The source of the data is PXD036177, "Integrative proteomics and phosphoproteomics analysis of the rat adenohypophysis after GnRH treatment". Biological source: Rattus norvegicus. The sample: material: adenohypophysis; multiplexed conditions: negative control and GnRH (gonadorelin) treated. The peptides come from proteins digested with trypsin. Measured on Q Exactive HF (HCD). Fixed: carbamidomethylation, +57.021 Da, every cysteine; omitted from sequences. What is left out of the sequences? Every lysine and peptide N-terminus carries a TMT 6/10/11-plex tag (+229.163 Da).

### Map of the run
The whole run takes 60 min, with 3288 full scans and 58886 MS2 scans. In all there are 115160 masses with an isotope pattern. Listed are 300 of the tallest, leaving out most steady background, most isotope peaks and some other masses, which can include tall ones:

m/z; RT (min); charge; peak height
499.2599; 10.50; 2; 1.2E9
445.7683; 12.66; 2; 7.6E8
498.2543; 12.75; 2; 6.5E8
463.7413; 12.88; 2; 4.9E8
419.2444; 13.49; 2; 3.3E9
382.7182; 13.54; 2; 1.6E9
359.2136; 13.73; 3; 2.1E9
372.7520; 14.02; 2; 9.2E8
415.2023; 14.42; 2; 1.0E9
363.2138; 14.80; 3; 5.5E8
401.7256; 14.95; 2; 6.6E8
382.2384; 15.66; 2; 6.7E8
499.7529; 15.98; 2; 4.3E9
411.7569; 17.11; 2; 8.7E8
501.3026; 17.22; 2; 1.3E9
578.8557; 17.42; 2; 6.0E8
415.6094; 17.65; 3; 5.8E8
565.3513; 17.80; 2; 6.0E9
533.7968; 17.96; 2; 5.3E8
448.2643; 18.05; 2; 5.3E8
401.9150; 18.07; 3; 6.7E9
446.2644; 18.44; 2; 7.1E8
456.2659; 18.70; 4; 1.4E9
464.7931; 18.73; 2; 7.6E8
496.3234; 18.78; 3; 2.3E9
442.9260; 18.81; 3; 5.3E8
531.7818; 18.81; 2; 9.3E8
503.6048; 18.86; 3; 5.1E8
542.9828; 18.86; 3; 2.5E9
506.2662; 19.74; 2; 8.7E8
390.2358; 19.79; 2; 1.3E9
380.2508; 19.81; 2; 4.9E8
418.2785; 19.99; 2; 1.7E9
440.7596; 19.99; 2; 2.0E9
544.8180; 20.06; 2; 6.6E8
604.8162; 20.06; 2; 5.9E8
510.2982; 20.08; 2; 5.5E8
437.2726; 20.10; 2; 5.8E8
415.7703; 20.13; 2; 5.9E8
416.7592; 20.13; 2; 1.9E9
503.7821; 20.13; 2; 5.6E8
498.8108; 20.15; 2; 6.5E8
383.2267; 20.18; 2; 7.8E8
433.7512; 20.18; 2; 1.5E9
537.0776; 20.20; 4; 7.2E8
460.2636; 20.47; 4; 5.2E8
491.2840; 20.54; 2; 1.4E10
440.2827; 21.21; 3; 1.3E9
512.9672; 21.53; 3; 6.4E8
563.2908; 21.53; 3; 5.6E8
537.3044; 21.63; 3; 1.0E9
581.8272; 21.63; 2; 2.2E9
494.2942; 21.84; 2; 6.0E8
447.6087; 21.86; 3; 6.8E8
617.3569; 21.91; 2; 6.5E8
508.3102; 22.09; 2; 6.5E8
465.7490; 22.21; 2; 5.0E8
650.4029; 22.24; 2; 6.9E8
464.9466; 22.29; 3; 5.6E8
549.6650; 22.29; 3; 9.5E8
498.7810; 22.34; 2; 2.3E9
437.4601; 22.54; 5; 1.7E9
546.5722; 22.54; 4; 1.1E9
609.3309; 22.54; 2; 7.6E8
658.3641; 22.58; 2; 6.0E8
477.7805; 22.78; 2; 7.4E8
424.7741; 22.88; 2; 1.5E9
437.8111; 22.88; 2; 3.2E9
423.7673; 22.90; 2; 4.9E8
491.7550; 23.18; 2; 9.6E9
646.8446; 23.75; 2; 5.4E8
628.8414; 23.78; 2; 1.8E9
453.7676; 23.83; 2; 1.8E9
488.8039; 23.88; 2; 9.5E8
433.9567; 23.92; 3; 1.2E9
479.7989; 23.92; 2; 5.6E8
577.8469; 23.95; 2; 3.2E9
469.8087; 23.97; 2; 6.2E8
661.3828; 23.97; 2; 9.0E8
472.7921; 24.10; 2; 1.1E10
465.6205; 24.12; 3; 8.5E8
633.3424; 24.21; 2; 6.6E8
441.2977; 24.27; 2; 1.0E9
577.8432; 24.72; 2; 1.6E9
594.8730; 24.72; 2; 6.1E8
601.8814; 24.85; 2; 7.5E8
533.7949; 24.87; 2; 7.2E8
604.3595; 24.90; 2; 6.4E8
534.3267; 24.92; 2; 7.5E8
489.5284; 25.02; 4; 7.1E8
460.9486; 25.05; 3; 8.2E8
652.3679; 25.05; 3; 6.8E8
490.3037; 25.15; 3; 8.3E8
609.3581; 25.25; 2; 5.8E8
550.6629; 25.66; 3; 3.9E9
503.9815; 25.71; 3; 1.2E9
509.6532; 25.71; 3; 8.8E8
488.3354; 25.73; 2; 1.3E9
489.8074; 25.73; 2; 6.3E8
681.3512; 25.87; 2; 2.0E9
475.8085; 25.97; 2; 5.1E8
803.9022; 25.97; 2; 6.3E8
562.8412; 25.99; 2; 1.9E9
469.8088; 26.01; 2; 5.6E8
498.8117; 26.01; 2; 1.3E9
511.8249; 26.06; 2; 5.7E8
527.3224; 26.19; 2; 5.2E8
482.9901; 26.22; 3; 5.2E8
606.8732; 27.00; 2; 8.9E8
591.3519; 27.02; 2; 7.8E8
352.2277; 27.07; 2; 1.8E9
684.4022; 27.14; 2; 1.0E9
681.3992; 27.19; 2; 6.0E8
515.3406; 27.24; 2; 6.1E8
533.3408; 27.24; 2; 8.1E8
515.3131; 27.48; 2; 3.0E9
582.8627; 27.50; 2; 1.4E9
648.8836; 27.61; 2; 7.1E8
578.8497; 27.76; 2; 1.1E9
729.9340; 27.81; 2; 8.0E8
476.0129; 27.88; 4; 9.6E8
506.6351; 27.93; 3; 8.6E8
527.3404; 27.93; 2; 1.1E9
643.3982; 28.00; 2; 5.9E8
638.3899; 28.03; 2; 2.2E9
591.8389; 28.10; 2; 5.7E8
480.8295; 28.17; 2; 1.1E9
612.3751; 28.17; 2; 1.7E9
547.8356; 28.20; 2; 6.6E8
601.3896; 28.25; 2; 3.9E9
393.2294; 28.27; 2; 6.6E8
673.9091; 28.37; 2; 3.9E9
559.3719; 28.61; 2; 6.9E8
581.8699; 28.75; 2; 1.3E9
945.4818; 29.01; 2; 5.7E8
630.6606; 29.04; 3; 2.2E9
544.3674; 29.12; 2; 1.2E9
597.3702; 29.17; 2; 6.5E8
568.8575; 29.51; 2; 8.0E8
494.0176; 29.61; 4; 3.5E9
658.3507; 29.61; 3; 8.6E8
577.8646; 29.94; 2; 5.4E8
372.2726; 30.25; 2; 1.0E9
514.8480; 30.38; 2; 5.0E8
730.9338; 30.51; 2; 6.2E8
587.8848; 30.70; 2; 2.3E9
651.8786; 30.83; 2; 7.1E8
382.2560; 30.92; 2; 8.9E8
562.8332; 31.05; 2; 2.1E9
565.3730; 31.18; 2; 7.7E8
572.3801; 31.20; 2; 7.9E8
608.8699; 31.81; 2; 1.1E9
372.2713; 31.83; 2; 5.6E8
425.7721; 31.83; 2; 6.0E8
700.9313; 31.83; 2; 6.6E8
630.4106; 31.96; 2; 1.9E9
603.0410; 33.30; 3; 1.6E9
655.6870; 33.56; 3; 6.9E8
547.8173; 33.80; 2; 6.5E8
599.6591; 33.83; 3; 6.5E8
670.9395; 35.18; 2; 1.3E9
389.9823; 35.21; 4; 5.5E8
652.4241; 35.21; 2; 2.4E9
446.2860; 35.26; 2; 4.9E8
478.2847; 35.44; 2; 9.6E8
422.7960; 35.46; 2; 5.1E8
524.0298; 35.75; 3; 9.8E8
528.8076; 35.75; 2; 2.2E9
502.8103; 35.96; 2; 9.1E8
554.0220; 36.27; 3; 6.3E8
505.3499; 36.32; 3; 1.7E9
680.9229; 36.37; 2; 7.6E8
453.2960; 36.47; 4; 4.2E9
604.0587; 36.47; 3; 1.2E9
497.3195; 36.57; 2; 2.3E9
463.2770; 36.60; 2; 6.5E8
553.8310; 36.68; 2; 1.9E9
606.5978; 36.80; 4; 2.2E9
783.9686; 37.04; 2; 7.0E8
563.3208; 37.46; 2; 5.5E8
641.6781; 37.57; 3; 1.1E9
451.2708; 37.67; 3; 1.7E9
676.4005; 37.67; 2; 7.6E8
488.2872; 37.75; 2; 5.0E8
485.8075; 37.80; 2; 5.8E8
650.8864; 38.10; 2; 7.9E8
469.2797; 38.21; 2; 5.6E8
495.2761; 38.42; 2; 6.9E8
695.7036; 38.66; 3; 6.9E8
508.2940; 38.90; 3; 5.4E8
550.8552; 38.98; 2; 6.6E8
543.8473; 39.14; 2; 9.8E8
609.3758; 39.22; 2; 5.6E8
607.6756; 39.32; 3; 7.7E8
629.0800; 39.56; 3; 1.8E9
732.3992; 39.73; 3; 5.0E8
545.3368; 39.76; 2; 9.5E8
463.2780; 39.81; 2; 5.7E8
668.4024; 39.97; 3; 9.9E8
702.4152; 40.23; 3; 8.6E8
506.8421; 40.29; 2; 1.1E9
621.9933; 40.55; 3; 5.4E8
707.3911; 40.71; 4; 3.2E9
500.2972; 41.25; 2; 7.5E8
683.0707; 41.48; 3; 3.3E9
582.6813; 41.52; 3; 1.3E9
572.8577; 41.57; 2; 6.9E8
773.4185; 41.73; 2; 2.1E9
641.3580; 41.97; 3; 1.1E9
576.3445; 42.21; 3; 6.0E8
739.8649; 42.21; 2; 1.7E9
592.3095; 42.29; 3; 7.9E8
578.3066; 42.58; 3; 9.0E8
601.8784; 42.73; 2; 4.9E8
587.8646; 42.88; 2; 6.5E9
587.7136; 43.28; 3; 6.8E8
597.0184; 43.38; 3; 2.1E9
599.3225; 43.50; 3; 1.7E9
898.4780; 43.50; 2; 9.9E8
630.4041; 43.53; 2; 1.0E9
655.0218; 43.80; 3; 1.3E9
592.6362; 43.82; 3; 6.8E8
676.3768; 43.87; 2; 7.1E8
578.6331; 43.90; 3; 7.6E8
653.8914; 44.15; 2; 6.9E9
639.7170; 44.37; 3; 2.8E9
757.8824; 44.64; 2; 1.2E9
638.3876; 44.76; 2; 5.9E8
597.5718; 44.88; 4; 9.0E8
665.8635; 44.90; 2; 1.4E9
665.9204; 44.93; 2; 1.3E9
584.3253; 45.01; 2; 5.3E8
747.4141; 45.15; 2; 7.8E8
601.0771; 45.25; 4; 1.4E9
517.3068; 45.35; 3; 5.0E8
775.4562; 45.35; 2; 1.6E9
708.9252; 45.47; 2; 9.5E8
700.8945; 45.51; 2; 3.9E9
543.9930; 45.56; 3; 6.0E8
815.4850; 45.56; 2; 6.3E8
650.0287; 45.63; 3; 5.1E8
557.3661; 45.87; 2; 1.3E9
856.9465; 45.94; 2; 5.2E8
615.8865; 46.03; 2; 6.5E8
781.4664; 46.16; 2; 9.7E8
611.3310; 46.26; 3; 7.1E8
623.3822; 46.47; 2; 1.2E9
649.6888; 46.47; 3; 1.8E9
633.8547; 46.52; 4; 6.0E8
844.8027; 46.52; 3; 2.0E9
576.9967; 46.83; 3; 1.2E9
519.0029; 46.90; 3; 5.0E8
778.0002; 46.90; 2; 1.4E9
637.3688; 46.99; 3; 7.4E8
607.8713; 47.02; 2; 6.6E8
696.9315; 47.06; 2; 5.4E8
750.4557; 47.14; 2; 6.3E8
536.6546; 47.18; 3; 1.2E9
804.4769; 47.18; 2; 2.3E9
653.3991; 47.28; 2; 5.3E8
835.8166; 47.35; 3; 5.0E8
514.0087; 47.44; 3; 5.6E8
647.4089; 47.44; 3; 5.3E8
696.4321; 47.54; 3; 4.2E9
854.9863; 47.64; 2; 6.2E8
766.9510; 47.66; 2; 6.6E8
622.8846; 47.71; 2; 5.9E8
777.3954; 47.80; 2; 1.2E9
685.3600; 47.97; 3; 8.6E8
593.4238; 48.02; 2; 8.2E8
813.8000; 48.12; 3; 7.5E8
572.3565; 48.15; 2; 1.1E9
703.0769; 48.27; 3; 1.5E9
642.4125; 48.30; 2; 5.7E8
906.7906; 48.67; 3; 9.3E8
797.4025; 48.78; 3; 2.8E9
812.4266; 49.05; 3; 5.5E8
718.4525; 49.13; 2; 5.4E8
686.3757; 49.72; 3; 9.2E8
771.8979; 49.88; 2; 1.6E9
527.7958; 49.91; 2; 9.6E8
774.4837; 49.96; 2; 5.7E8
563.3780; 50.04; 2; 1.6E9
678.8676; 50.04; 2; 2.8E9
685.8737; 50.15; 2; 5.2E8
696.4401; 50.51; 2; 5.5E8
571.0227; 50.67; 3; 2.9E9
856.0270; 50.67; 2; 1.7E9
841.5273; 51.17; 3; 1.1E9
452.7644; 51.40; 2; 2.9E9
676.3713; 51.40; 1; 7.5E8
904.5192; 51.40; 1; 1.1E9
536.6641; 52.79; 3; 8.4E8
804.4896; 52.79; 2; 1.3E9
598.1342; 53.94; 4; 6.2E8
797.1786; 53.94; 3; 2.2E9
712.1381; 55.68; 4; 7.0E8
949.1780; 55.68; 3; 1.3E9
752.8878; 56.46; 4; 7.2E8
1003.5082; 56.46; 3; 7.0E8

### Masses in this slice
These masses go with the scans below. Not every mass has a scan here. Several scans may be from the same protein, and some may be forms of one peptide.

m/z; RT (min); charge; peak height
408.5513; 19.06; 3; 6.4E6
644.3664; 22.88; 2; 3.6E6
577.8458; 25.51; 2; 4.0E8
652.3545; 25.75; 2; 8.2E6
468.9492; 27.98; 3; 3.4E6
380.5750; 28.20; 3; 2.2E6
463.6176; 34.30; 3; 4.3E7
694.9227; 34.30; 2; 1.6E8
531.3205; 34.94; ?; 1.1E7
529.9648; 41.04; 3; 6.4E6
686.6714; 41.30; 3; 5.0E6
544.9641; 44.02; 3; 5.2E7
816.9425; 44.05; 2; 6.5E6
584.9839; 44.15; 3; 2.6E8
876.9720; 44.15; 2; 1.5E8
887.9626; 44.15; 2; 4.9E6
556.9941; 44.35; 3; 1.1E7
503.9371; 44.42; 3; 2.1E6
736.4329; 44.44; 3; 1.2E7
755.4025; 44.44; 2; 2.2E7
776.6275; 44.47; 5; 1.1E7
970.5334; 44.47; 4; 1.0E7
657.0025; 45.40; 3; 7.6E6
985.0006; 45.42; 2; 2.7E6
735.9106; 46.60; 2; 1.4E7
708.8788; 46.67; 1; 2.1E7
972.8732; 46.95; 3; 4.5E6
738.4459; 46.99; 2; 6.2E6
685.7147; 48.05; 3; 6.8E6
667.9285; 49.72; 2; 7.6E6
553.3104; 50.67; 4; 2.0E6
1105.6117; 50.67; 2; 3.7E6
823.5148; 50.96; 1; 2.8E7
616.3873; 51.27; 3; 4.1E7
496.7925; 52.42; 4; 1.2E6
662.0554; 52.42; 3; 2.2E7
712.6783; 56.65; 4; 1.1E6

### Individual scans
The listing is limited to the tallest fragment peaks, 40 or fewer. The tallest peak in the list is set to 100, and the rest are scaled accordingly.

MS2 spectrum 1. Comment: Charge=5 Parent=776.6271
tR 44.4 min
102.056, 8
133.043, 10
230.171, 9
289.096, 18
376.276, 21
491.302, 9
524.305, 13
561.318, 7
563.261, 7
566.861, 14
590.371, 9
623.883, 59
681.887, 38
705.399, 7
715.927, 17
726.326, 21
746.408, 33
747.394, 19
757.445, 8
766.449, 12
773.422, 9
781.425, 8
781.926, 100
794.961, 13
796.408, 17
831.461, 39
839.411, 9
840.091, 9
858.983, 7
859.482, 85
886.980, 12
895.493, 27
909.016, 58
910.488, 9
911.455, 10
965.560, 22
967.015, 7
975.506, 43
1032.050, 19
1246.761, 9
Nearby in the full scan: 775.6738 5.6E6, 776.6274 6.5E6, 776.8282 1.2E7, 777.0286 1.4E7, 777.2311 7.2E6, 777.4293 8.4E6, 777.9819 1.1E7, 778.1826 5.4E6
Candidate: KTFPTVNPSTGEVICQVAEGNKEDVDK - 99%
Peak labels:
102.06: immonium E
133.04: immonium C(cam)
230.17: whole tag
289.10: int. CQ
376.28: y1+
491.30: y2+
566.86: b6++
590.37: y3+
623.88: b7++
681.89: y8++
705.40: y4+
715.93: b9++
746.41: y9++
757.45: b10-H2O++
766.45: b10++
781.93: y10++
794.96: b11++
831.46: y11++
859.48: b12++
886.98: y12-NH3++
895.49: y12++
909.02: b13++
965.56: b14++
975.51: y13++
1032.05: y14++
1246.76: b7+

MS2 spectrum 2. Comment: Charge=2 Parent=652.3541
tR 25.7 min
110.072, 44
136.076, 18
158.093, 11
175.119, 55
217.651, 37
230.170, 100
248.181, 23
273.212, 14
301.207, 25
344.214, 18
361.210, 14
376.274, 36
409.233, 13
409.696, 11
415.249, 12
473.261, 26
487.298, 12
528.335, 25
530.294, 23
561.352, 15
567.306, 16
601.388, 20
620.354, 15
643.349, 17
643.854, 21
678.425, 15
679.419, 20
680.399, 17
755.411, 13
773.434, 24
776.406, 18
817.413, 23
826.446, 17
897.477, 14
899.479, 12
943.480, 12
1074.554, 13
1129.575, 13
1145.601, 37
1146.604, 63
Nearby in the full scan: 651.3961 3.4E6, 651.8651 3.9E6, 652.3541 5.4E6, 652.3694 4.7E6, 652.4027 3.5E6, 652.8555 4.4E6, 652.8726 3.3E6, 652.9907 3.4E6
Candidate: MQQAEQALR - 90%
Peak labels:
158.09: y1-NH3+
175.12: y1+
230.17: whole tag
361.21: b1+
487.30: y4+
643.35: parent-H2O++
643.85: parent-H2O++ iso1
817.41: b5+
943.48: y8+
1129.58: b8+

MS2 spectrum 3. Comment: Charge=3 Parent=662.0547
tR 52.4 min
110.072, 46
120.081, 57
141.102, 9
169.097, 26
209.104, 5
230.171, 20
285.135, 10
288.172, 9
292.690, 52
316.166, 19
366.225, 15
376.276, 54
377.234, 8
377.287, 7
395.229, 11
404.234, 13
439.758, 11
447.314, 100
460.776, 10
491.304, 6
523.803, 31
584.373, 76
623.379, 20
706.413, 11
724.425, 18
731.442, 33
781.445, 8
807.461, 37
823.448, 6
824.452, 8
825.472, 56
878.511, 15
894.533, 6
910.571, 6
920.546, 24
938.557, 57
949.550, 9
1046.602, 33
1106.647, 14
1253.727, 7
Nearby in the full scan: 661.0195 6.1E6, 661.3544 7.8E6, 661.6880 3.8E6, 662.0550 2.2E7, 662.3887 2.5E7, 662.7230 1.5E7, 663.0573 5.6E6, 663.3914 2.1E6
Candidate: FFVTTLPAFFHAK - 99%
Peak labels:
110.07: immonium H
120.08: immonium F
141.10: int. PA-CO
169.10: int. PA
209.10: int. HA
230.17: whole tag
285.14: int. FH
292.69: y3++
316.17: int. PAF
366.23: y4++
376.28: y1+
439.76: y5++
447.31: y2+
523.80: y7++
584.37: y3+
623.38: b3+
706.41: b4-H2O+
724.43: b4+
731.44: y4+
807.46: b5-H2O+
825.47: b5+
878.51: y5+
920.55: b6-H2O+
938.56: b6+
949.55: y6+
1046.60: y7+
1106.65: b8+
1253.73: b9+

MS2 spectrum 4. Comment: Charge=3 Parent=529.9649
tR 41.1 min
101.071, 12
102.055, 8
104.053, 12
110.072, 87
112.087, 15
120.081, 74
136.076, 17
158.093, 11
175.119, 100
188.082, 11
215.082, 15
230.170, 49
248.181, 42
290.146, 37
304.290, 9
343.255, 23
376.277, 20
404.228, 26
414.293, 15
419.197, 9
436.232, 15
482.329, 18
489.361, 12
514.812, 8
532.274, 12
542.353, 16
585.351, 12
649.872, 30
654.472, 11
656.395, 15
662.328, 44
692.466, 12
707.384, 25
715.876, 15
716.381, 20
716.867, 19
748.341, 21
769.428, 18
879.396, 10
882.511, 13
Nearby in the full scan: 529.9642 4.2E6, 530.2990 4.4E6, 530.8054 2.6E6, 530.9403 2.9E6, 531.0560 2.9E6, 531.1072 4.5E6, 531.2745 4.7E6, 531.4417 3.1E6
Candidate: LRPLMSELEDR - 99%
Peak labels:
102.06: immonium E
104.05: immonium M
112.09: immonium R-NH3
158.09: y1-NH3+
175.12: y1+
230.17: whole tag
290.15: y2+
343.26: b1+
482.33: b2-NH3+
532.27: y4+
585.35: b8++
649.87: b9++
692.47: b4-NH3+
707.38: b10++
879.40: y7+

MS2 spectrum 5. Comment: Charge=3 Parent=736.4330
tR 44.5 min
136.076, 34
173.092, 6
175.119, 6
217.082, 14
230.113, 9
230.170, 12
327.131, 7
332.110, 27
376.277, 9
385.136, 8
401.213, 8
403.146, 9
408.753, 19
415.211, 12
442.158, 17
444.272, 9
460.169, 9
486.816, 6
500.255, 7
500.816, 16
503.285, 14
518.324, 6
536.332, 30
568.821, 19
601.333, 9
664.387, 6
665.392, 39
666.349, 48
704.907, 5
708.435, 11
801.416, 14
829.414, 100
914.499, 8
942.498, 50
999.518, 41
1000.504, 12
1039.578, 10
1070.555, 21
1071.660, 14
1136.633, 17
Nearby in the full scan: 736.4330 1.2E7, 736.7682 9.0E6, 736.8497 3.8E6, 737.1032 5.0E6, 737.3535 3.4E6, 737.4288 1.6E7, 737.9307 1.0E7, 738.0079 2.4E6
Candidate: KNDALAPPLLDSEPLR - 90%
Peak labels:
175.12: y1+
230.17: whole tag
332.11: int. DSE
408.75: b3++
444.27: b4++
500.82: b5++
536.33: b6++
568.82: y10++
601.33: y5+
1039.58: y9+
1071.66: b6+
1136.63: y10+

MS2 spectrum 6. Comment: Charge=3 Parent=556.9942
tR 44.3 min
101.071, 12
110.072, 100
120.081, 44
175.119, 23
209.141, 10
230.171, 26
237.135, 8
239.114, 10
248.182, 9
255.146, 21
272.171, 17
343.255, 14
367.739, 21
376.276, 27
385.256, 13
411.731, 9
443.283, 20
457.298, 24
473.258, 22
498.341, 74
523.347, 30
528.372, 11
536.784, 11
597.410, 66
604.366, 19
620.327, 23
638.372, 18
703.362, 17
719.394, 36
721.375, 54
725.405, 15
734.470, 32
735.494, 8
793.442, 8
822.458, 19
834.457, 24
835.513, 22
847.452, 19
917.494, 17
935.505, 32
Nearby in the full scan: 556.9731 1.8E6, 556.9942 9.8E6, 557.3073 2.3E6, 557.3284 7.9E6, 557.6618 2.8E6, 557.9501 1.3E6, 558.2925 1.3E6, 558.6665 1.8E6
Candidate: NEFTITHVLIPR - 99%
Peak labels:
110.07: immonium H
120.08: immonium F
175.12: y1+
209.14: int. HV-CO
230.17: whole tag
237.14: int. HV
239.11: int. TH
255.15: y2-NH3+
272.17: y2+
367.74: y6++
385.26: y3+
473.26: b2+
498.34: y4+
536.78: b7++
597.41: y5+
620.33: b3+
703.36: b4-H2O+
721.38: b4+
734.47: y6+
834.46: b5+
835.51: y7+
917.49: b6-H2O+
935.51: b6+
Probable co-eluting peptide: LNFDQPSDFK, charge 3, m/z 556.97; its peaks: y1+ 376.28, b2+ 457.30, y2+ 523.35, b3+ 604.37, y3+ 638.37, b4+ 719.39, y4+ 725.41, y5+ 822.46, b5+ 847.45

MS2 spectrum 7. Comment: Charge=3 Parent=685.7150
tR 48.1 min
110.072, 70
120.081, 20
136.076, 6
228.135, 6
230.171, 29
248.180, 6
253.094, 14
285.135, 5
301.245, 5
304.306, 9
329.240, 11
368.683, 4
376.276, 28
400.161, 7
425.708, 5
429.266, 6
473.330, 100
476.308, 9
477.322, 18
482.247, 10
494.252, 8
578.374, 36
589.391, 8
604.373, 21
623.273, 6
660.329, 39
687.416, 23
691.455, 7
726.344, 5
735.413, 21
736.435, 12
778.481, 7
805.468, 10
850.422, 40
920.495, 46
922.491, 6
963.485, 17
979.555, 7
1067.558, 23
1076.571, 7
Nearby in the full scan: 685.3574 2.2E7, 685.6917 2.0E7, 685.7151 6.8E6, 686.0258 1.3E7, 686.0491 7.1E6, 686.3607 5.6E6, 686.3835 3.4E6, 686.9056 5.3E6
Candidate: DMM(ox)LNIINSSITTK - 55%; or DM(ox)MLNIINSSITTK - 40%
Same sequence; the site is what is uncertain.
Peak labels under the best match:
230.17: whole tag
376.28: y1+
477.32: y2+
578.37: y3+
623.27: b3+
691.46: y4+
778.48: y5+
963.49: b6+
979.56: y7+
1076.57: b7+
Probable co-eluting peptide: VFITDDFHDMMPK, charge 3, m/z 685.36; its peaks: y2+ 473.33, b2+ 476.31, b3+ 589.39, y3+ 604.37, y4+ 735.41, b5+ 805.47, b6+ 920.50, b7+ 1067.56

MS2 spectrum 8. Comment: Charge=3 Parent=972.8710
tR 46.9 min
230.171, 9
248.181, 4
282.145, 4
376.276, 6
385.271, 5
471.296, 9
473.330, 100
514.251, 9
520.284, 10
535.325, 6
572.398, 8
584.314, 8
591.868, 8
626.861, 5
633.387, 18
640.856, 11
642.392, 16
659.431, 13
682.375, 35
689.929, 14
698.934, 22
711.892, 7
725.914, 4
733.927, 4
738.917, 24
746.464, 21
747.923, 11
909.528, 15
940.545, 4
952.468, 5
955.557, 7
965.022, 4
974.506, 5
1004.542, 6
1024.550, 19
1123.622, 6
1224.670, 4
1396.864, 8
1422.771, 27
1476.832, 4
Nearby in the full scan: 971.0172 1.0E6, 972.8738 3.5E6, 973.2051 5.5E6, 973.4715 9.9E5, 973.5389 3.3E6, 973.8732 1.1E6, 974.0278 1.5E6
Candidate: KLS(ph)GDQITLPTTVDYSSVPK - 98%
Peak labels:
230.17: whole tag
376.28: y1+
385.27: b3-H3PO4++
471.30: b5-H3PO4++
473.33: y2+
514.25: int. PTTVD
520.28: b5++
535.33: b6-H3PO4++
572.40: y3+
584.31: b6++
591.87: b7-H3PO4++
640.86: b7++
659.43: y4+
682.38: b8-H2O++
698.93: b9-H3PO4++
711.89: y11++
738.92: b9-H2O++
746.46: y5+
747.92: b9++
909.53: y6+
955.56: b14-H3PO4++
1004.54: b14++
1024.55: y7+
1123.62: y8+
1224.67: y9+
1396.86: b9-H3PO4+
1422.77: y11+
1476.83: b9-H2O+

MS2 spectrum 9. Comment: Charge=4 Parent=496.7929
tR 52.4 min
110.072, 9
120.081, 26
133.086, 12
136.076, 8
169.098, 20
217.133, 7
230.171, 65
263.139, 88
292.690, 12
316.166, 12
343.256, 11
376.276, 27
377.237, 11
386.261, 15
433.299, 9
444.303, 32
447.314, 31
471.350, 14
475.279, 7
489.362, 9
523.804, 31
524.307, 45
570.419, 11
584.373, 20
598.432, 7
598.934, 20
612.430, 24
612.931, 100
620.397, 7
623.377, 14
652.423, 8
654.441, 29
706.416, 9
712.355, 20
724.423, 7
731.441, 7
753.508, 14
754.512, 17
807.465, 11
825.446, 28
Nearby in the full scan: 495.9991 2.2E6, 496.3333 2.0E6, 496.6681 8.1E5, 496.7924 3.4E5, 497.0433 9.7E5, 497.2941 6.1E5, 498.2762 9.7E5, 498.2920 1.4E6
The same neutral mass as scan 3, in a different charge state and at about the same time. Recurring here: that scan's b3+, b4+, y1+, y2+, y3+, y3++, y4+ and y7++.
Candidate: FFVTTLPAFFHAK - 99%
Peak labels:
110.07: immonium H
120.08: immonium F
230.17: whole tag
292.69: y3++
316.17: int. PAF
376.28: y1+
377.24: b1+
447.31: y2+
475.28: y6++
523.80: y7++
524.31: b2+
584.37: y3+
623.38: b3+
706.42: b4-H2O+
724.42: b4+
731.44: y4+
807.47: b5-H2O+

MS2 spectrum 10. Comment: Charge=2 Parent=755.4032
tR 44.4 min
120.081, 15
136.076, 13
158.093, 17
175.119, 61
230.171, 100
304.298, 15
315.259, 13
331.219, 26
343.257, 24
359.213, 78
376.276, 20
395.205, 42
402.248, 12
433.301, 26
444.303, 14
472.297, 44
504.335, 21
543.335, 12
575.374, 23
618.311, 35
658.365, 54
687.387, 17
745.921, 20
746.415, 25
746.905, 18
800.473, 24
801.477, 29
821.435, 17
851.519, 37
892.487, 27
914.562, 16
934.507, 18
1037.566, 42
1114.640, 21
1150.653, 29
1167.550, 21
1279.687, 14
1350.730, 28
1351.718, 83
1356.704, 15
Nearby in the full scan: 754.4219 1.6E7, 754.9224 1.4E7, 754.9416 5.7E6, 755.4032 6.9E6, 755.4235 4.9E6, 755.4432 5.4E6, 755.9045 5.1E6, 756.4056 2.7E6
Candidate: LCDLTFEQVR - 90%
Peak labels:
120.08: immonium F
158.09: y1-NH3+
175.12: y1+
230.17: whole tag
315.26: a1+
343.26: b1+
402.25: y3+
618.31: b3+
892.49: y7+
1167.55: y9+

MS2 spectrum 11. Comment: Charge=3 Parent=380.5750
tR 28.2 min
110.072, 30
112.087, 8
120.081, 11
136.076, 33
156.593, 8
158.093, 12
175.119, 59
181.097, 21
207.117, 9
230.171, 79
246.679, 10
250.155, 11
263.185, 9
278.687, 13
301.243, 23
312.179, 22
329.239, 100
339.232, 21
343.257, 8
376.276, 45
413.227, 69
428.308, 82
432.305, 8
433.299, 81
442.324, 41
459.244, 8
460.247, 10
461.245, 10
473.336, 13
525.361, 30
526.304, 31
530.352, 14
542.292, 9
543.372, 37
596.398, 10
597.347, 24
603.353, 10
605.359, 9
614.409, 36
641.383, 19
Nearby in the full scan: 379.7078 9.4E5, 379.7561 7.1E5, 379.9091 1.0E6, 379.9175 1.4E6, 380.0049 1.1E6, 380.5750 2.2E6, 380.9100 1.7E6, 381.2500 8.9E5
Candidate: VITALTHR - 99%
Peak labels:
110.07: immonium H
112.09: immonium R-NH3
156.59: y2++
158.09: y1-NH3+
175.12: y1+
207.12: y3++
230.17: whole tag
301.24: a1+
312.18: y2+
329.24: b1+
413.23: y3+
442.32: b2+
525.36: b3-H2O+
543.37: b3+
596.40: b4-H2O+
597.35: y5+
614.41: b4+

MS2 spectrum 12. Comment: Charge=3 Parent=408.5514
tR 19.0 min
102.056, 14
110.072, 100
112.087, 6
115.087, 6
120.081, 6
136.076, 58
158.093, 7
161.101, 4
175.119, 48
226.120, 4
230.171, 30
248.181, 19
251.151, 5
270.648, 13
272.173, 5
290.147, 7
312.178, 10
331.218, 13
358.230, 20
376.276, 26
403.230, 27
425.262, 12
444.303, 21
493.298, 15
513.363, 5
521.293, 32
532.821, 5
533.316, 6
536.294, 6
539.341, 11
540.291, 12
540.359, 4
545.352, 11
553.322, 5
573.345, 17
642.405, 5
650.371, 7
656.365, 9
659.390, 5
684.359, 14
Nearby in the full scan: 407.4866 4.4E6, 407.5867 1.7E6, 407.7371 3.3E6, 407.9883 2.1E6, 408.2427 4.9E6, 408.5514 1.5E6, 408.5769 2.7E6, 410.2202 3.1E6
Candidate: AGYYHLDR - 99%
Peak labels:
110.07: immonium H
112.09: immonium R-NH3
136.08: immonium Y
158.09: y1-NH3+
175.12: y1+
230.17: whole tag
251.15: int. HL
270.65: y4++
290.15: y2+
358.23: b2+
403.23: y3+
493.30: a3+
521.29: b3+
540.29: y4+
656.37: a4+
684.36: b4+
Probable co-eluting peptide: TIEPQIHR, charge 3, m/z 408.24; its peaks: y2+ 312.18, y3+ 425.26, b2+ 444.30, y4+ 553.32, b3+ 573.35, y5+ 650.37

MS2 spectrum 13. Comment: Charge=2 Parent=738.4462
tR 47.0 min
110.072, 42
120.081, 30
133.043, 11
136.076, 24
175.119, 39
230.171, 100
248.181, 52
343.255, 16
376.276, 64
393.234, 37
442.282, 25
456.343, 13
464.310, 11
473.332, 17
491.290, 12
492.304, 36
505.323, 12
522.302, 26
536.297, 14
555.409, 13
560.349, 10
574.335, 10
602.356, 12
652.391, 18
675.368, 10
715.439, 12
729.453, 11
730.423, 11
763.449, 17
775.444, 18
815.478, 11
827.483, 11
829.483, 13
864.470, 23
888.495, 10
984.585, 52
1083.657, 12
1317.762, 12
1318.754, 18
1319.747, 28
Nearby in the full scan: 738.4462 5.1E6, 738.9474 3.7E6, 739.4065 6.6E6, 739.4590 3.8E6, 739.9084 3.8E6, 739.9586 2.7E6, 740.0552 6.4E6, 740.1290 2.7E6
Candidate: YVPLVTGLASAR - 90%
Peak labels:
136.08: immonium Y
175.12: y1+
230.17: whole tag
393.23: b1+
464.31: a2+
492.30: b2+
574.34: y6+
984.59: y10+
1083.66: y11+

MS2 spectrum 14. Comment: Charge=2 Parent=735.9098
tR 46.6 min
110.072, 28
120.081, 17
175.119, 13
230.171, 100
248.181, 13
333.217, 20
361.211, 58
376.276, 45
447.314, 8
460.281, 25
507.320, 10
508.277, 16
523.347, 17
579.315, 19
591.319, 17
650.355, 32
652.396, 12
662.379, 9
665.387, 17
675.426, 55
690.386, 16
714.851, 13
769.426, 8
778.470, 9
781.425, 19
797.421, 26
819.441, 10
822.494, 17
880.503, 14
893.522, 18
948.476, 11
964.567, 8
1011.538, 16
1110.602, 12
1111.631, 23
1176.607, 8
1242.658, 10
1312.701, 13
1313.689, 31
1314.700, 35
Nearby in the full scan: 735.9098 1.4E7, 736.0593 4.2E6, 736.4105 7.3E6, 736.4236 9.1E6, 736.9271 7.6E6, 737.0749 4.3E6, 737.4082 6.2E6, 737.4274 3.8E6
Candidate: MVMVEEFK - 99%
Peak labels:
120.08: immonium F
230.17: whole tag
333.22: a1+
361.21: b1+
376.28: y1+
460.28: b2+
523.35: y2+
591.32: b3+
652.40: y3+
690.39: b4+
781.43: y4+
819.44: b5+
880.50: y5+
948.48: b6+
1011.54: y6+
1110.60: y7+

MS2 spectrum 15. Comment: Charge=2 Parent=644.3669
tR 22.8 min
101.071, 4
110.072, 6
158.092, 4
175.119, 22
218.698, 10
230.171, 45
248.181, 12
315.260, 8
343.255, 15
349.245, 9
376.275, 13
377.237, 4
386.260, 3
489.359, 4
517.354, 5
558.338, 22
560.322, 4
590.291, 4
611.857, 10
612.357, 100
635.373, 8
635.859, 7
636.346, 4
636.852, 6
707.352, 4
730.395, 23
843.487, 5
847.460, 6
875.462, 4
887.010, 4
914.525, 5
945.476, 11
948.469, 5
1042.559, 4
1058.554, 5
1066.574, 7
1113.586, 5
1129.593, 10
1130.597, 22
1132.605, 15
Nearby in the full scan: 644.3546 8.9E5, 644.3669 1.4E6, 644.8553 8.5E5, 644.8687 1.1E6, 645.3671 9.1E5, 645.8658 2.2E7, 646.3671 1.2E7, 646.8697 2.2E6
Candidate: LSQGDIAQAR - 99%
Peak labels:
101.07: immonium Q
158.09: y1-NH3+
175.12: y1+
230.17: whole tag
315.26: a1+
343.26: b1+
558.34: b3+
635.86: parent-NH3++
730.40: b5+
843.49: b6+
914.53: b7+
945.48: y9+
1042.56: b8+

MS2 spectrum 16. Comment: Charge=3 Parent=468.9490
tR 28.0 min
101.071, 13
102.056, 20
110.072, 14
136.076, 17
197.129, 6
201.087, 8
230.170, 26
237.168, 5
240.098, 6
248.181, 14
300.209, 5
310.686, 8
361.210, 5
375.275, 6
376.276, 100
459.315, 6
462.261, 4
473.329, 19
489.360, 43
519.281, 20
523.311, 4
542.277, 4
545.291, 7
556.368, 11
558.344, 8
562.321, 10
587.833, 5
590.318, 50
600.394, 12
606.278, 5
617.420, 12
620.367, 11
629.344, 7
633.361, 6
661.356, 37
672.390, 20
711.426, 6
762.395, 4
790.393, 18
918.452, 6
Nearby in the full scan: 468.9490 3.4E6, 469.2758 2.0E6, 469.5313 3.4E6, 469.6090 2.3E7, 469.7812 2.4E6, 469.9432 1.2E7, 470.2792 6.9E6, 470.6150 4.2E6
Candidate: VTQNLPM(ox)K - 99%
Peak labels:
101.07: immonium Q
230.17: whole tag
310.69: y3++
376.28: y1+
459.32: y2-CH4SO+
523.31: y2+
556.37: y3-CH4SO+
558.34: b3+
620.37: y3+
672.39: b4+

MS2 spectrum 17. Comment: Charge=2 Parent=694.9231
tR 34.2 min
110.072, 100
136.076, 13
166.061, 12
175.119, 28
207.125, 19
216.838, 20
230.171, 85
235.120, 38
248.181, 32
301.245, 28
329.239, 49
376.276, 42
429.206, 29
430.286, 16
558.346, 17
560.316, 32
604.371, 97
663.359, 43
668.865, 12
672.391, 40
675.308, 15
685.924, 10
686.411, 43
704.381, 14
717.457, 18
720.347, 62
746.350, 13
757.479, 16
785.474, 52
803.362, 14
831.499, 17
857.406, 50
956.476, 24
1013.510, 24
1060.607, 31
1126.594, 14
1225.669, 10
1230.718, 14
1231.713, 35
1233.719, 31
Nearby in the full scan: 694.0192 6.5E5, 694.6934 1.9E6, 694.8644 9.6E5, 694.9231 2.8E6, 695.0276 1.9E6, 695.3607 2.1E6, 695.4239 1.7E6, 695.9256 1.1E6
Compared with scan 16, this peptide measures about 15.99 Da lighter. Shared peaks include scan 16's b3+, b4+ and y1+. Moved by the same mass: that scan's y3+ to 604.37.
Candidate: VTQNLPMK - 99%
Peak labels:
230.17: whole tag
301.25: a1+
329.24: b1+
376.28: y1+
430.29: b2+
558.35: b3+
604.37: y3+
672.39: b4+
685.92: parent-H2O++
686.41: parent-NH3++
717.46: y4+
757.48: a5+
785.47: b5+
831.50: y5+
1060.61: y7+

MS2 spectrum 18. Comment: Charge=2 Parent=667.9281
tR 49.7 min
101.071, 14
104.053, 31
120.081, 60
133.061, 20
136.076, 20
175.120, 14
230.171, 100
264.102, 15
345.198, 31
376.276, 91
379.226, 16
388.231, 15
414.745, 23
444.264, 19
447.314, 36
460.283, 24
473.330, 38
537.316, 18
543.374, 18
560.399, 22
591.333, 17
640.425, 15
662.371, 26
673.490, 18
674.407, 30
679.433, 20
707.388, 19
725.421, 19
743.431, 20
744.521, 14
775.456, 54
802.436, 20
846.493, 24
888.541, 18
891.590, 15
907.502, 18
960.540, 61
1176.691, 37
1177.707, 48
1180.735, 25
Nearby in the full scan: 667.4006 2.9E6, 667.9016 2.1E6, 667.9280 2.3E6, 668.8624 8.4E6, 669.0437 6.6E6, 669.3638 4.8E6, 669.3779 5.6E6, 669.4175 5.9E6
Candidate: DVFALIAK - 99%
Peak labels:
120.08: immonium F
230.17: whole tag
345.20: b1+
376.28: y1+
444.26: b2+
447.31: y2+
543.37: y3-NH3+
560.40: y3+
591.33: b3+
662.37: b4+
673.49: y4+
744.52: y5+
775.46: b5+
888.54: b6+
891.59: y6+

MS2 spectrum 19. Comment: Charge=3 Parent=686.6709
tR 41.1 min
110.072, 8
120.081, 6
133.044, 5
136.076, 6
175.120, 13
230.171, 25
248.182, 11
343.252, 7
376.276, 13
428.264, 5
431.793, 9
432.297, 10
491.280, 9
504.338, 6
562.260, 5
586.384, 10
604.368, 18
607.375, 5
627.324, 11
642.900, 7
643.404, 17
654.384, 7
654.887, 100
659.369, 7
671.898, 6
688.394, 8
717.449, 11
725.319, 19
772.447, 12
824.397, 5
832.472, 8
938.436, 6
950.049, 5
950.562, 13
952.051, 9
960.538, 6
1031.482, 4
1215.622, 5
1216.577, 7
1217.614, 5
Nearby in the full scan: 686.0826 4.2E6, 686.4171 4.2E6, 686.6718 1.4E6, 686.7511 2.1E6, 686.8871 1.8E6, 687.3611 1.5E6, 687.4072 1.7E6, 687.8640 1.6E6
Candidate: NFILDQCNVYN(deam)SGQR - 65%; or NFILDQCNVYNSGQ(deam)R - 35%
Same sequence; the site is what is uncertain.
Peak labels under the best match:
120.08: immonium F
133.04: immonium C(cam)
136.08: immonium Y
175.12: y1+
230.17: whole tag
491.28: b2+
562.26: y5+
604.37: b3+
717.45: b4+
725.32: y6+
824.40: y7+
832.47: b5+
938.44: y8+
960.54: b6+

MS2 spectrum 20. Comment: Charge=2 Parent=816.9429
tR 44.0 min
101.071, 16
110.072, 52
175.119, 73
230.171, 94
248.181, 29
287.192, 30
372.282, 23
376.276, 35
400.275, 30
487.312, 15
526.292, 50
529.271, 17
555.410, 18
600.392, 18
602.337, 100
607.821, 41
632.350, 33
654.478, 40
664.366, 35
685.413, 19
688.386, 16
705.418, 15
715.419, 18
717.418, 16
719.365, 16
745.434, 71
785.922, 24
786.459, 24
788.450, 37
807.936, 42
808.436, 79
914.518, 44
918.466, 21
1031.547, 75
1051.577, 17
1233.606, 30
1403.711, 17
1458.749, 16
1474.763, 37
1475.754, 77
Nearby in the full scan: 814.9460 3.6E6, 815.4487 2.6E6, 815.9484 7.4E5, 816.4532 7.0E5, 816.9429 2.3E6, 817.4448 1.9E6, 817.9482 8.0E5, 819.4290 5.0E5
Candidate: GISDLAQHYLMR - 99%
Peak labels:
101.07: immonium Q
110.07: immonium H
175.12: y1+
230.17: whole tag
287.19: b1+
372.28: a2+
400.28: b2+
487.31: b3+
526.29: b8++
602.34: b4+
607.82: b9++
664.37: b10++
715.42: b5+
719.37: y5+
786.46: b6+
807.94: parent-H2O++
808.44: parent-NH3++
914.52: b7+
918.47: y7+
1031.55: y8+
1051.58: b8+
1233.61: y10+

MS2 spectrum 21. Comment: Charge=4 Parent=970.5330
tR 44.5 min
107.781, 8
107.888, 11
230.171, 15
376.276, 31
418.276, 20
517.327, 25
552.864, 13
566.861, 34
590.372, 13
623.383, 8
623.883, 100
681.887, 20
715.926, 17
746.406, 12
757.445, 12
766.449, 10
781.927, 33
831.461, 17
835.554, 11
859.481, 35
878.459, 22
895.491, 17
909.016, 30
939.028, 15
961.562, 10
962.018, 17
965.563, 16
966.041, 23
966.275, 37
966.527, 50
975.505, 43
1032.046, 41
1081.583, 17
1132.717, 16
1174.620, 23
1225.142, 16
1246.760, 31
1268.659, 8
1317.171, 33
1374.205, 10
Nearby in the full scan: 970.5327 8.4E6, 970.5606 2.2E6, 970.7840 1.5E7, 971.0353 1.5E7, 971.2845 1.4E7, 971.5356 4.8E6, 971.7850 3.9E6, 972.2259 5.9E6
The same neutral mass as scan 1, at another charge and at about the same time. Recurring here: that scan's y3+, y8++, y9++, y10++, y11++, y12++, y13++ and y14++.
Candidate: KTFPTVNPSTGEVICQVAEGNKEDVDK - 99%
Peak labels:
230.17: whole tag
376.28: y1+
418.28: b3++
517.33: b5++
566.86: b6++
590.37: y3+
623.88: b7++
681.89: y8++
715.93: b9++
746.41: y9++
757.45: b10-H2O++
766.45: b10++
781.93: y10++
831.46: y11++
835.55: b3+
859.48: b12++
878.46: y20+++
895.49: y12++
909.02: b13++
965.56: b14++
966.28: parent-NH3++++
966.53: parent-NH3++++ iso1
975.51: y13++
1032.05: y14++
1081.58: y15++
1132.72: b6+
1174.62: y17++
1225.14: y18++
1246.76: b7+
1268.66: y19++
1317.17: y20++
1374.21: y21++

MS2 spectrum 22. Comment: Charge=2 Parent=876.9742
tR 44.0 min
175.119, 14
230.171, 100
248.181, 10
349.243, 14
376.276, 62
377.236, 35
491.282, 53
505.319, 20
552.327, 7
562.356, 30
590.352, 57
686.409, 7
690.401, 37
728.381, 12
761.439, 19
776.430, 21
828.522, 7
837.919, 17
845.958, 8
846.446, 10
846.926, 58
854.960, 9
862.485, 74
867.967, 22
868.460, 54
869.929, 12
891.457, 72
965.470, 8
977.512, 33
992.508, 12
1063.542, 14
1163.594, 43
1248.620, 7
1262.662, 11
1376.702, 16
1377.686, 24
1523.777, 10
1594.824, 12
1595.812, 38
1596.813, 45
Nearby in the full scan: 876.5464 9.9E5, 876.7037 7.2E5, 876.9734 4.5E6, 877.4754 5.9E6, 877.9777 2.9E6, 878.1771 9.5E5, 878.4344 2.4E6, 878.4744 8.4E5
Candidate: FNVWDTAGQEK - 99%
Peak labels:
230.17: whole tag
349.24: a1+
376.28: y1+
377.24: b1+
491.28: b2+
505.32: y2+
562.36: a3+
590.35: b3+
690.40: y4+
761.44: y5+
776.43: b4+
862.49: y6+
867.97: parent-H2O++
868.46: parent-NH3++
891.46: b5+
977.51: y7+
992.51: b6+
1063.54: b7+
1163.59: y8+
1248.62: b9+
1262.66: y9+
1376.70: y10+

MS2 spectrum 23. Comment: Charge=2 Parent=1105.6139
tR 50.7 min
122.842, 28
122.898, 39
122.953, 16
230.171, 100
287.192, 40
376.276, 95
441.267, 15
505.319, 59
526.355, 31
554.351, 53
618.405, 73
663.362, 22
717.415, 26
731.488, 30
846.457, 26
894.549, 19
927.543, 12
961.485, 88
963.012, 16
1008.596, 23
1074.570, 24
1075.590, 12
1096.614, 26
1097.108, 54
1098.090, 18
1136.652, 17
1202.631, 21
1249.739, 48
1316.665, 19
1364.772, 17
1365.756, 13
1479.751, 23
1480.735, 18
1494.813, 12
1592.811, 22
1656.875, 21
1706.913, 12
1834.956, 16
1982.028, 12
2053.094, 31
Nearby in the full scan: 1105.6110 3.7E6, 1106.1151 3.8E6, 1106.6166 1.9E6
Candidate: GPGIYEDLQNYILEK - 99%
Peak labels:
230.17: whole tag
287.19: b1+
376.28: y1+
441.27: b3+
505.32: y2+
526.36: a4+
554.35: b4+
618.41: y3+
717.42: b5+
731.49: y4+
846.46: b6+
894.55: y5+
961.49: b7+
1008.60: y6+
1074.57: b8+
1096.61: parent-H2O++
1097.11: parent-NH3++
1136.65: y7+
1202.63: b9+
1249.74: y8+
1316.67: b10+
1364.77: y9+
1592.81: b12+
1656.88: y11+
1834.96: b14+

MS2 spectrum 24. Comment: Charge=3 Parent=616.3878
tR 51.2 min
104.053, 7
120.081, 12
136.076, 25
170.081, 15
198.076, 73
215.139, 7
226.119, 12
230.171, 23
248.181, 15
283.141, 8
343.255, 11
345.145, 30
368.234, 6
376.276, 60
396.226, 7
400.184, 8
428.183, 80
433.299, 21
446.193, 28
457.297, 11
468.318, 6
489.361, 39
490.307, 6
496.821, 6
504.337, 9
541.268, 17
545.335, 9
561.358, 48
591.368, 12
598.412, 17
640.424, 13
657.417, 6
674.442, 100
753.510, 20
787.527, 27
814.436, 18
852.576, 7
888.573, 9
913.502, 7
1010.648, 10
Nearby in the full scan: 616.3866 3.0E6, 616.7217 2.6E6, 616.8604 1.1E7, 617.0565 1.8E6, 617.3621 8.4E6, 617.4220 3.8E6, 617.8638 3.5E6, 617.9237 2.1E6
Candidate: IPVTIVTGYLGAGK - 99%
Peak labels:
136.08: immonium Y
230.17: whole tag
343.26: b1+
376.28: y1+
433.30: y2+
504.34: y3+
561.36: y4+
640.42: b4+
657.42: y5-NH3+
674.44: y5+
753.51: b5+
852.58: b6+
1010.65: b8+

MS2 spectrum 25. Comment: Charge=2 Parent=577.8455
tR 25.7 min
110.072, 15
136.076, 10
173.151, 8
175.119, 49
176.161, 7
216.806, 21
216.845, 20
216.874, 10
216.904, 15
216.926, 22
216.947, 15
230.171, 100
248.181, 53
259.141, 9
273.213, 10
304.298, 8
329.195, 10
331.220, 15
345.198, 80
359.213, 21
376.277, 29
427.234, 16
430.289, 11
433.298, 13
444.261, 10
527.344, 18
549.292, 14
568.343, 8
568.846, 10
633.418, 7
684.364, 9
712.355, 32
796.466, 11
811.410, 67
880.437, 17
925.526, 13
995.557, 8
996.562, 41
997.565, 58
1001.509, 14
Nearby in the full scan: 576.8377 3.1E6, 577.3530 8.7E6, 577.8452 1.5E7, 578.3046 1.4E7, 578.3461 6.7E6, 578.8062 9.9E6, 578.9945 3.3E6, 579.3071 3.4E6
Candidate: no confident match

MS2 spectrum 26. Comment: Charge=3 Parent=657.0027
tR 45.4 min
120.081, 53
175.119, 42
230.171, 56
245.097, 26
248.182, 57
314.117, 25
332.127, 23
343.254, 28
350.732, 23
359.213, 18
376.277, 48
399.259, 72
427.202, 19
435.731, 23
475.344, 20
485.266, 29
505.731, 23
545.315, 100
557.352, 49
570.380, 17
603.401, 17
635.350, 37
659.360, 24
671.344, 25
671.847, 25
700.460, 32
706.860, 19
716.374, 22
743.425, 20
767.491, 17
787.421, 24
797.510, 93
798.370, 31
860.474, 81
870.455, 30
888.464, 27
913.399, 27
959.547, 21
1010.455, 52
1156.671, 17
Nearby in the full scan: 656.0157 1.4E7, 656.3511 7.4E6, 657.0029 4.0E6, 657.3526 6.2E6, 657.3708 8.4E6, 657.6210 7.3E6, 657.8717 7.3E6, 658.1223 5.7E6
Candidate: EPLSFGVPDGSTGFSSR - 90%
Peak labels:
120.08: immonium F
175.12: y1+
230.17: whole tag
359.21: b1+
505.73: y10++
798.37: y8+
860.47: b6+
913.40: y9+
959.55: b7+
1010.46: y10+
Probable co-eluting peptide: GTEAAGATVVEAVPM(ox)SLPPQVK, charge 4, m/z 657.37; its peaks: y1+ 376.28, y2+ 475.34, y3+ 603.40, b5+ 659.36, y4+ 700.46, b6+ 716.37, b7+ 787.42, y5+ 797.51, b8+ 888.46

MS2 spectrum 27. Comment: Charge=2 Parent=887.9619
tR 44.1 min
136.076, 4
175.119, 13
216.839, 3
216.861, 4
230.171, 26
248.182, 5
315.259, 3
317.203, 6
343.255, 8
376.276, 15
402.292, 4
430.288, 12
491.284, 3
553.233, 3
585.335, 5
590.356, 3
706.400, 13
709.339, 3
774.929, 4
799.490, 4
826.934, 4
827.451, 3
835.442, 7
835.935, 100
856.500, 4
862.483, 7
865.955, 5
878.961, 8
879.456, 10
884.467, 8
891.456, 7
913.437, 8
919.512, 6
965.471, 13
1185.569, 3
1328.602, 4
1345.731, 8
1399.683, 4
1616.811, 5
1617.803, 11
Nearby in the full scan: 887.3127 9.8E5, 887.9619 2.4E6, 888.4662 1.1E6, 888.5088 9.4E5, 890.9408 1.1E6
Candidate: FNVWDTAGQEK, carrying a sodium ion in place of a proton (+21.982 Da) at an undetermined site - 40%
Peak labels:
230.17: whole tag
376.28: y1+
491.28: b2+
590.36: b3+
878.96: parent-H2O++
879.46: parent-NH3++
884.47: y6+
891.46: b5+
1185.57: y8+

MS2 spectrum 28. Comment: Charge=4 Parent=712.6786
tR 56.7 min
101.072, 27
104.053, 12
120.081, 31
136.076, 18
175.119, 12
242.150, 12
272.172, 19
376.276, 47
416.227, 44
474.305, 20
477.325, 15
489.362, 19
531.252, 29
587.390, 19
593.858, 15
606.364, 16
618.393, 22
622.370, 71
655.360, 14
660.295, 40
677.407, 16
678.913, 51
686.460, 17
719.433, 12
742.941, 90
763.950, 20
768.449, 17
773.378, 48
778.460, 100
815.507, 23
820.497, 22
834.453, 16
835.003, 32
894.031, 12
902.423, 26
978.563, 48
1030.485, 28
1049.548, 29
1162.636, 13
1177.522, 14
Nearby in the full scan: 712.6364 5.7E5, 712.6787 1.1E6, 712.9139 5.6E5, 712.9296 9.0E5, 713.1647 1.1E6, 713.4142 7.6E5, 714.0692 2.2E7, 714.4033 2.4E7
Candidate: NLDKDILQQLFITAVAETK - 90%
Peak labels:
101.07: immonium Q
120.08: immonium F
376.28: y1+
477.33: y2+
606.36: y3+
677.41: y4+
763.95: b9++
820.50: b10++
894.03: b11++
Probable co-eluting peptide: LKDLEEGIQALM(ox)QELEDGSPR, charge 4, m/z 712.13; its peaks: y1+ 175.12, y2+ 272.17, y4+ 416.23, y5+ 531.25, y6+ 660.30, y7+ 773.38, y8+ 902.42, y9+ 1030.49, y10+ 1177.52

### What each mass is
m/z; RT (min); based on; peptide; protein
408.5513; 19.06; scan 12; AGYYHLDR; Lamc2
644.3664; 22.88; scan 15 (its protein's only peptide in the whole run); LSQGDIAQAR; Tll2 (rests on one peptide)
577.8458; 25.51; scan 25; not assigned; -
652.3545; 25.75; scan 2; MQQAEQALR; Lamc2
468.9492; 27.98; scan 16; VTQNLPM(ox)K; Hnrnpul2
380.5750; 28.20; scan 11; VITALTHR; Gde1
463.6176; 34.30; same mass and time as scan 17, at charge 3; VTQNLPMK; Hnrnpul2
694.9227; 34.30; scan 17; VTQNLPMK; Hnrnpul2
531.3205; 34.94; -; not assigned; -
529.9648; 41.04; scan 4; LRPLMSELEDR; Lamc2
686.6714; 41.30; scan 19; NFILDQCNVYN(deam)SGQR (site uncertain); Hnrnpul2
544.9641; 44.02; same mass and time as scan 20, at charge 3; GISDLAQHYLMR; Cct3
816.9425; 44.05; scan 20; GISDLAQHYLMR; Cct3
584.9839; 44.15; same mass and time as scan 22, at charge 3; FNVWDTAGQEK; Rasl2-9 (or a close relative)
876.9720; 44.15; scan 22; FNVWDTAGQEK; Rasl2-9 (or a close relative)
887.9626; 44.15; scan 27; FNVWDTAGQEK and a sodium ion in place of a proton (+21.982 Da), position not fixed by the fragments (only a guess); Rasl2-9 (or a close relative), if the peptide is right
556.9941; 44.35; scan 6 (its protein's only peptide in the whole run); NEFTITHVLIPR; Stambp (rests on one peptide)
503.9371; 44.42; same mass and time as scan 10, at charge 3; LCDLTFEQVR; Gde1
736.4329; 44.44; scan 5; KNDALAPPLLDSEPLR; Mgat2
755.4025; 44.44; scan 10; LCDLTFEQVR; Gde1
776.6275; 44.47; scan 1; KTFPTVNPSTGEVICQVAEGNKEDVDK; Aldh2
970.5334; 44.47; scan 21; KTFPTVNPSTGEVICQVAEGNKEDVDK; Aldh2
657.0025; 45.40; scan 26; EPLSFGVPDGSTGFSSR; Ebag9
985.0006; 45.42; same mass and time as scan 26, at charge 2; EPLSFGVPDGSTGFSSR; Ebag9
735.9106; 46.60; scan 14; MVMVEEFK; Papola
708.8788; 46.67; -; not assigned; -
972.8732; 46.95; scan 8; KLS(ph)GDQITLPTTVDYSSVPK; Ebag9
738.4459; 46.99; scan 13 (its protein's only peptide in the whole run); YVPLVTGLASAR; Fbxo38 (rests on one peptide)
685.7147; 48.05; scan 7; DMM(ox)LNIINSSITTK (site uncertain); Cct3
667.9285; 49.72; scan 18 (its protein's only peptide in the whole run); DVFALIAK; Dnajc21 (rests on one peptide)
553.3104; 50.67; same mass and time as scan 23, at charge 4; GPGIYEDLQNYILEK; Tmx4
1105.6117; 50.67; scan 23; GPGIYEDLQNYILEK; Tmx4
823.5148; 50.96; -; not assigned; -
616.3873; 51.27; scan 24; IPVTIVTGYLGAGK; Zng1
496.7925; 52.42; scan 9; FFVTTLPAFFHAK; Tmx4
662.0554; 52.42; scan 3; FFVTTLPAFFHAK; Tmx4
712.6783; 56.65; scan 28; NLDKDILQQLFITAVAETK; Zng1

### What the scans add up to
- Scans 2, 4 and 12: 3 peptides of Laminin subunit gamma 2 (Lamc2, F1LRH4). These scans cover residues 228-235, 712-720 and 1194-1204 of its 1249 residues.
- Scans 3, 9 and 23: 2 peptides of Thioredoxin-related transmembrane protein 4 (Tmx4, G3V912). These scans cover residues 101-113 and 122-136 of its 336 residues.
- Scans 7 and 20: 2 peptides of T-complex protein 1 subunit gamma (Cct3, Q6P502). These scans cover residues 150-163 and 295-306 of its 545 residues.
- Scans 8 and 26: 2 peptides of Receptor-binding cancer antigen expressed on SiSo cells (Ebag9, Q5PQP2). These scans cover residues 34-53 and 114-130 of its 213 residues.
- Scans 10 and 11: 2 peptides of Glycerophosphodiester phosphodiesterase 1 (Gde1, Q9JL55). These scans cover residues 126-135 and 220-227 of its 331 residues.
- Scans 16, 17 and 19: 2 peptides of Heterogeneous nuclear ribonucleoprotein U-like protein 2 (Hnrnpul2, A6HZV0). These scans cover residues 309-316 and 543-557 of its 758 residues.
- Scans 24 and 28: 2 peptides of Zinc-regulated GTPase metalloprotein activator 1 (Zng1, Q99MB4). These scans cover residues 41-54 and 361-379 of its 394 residues.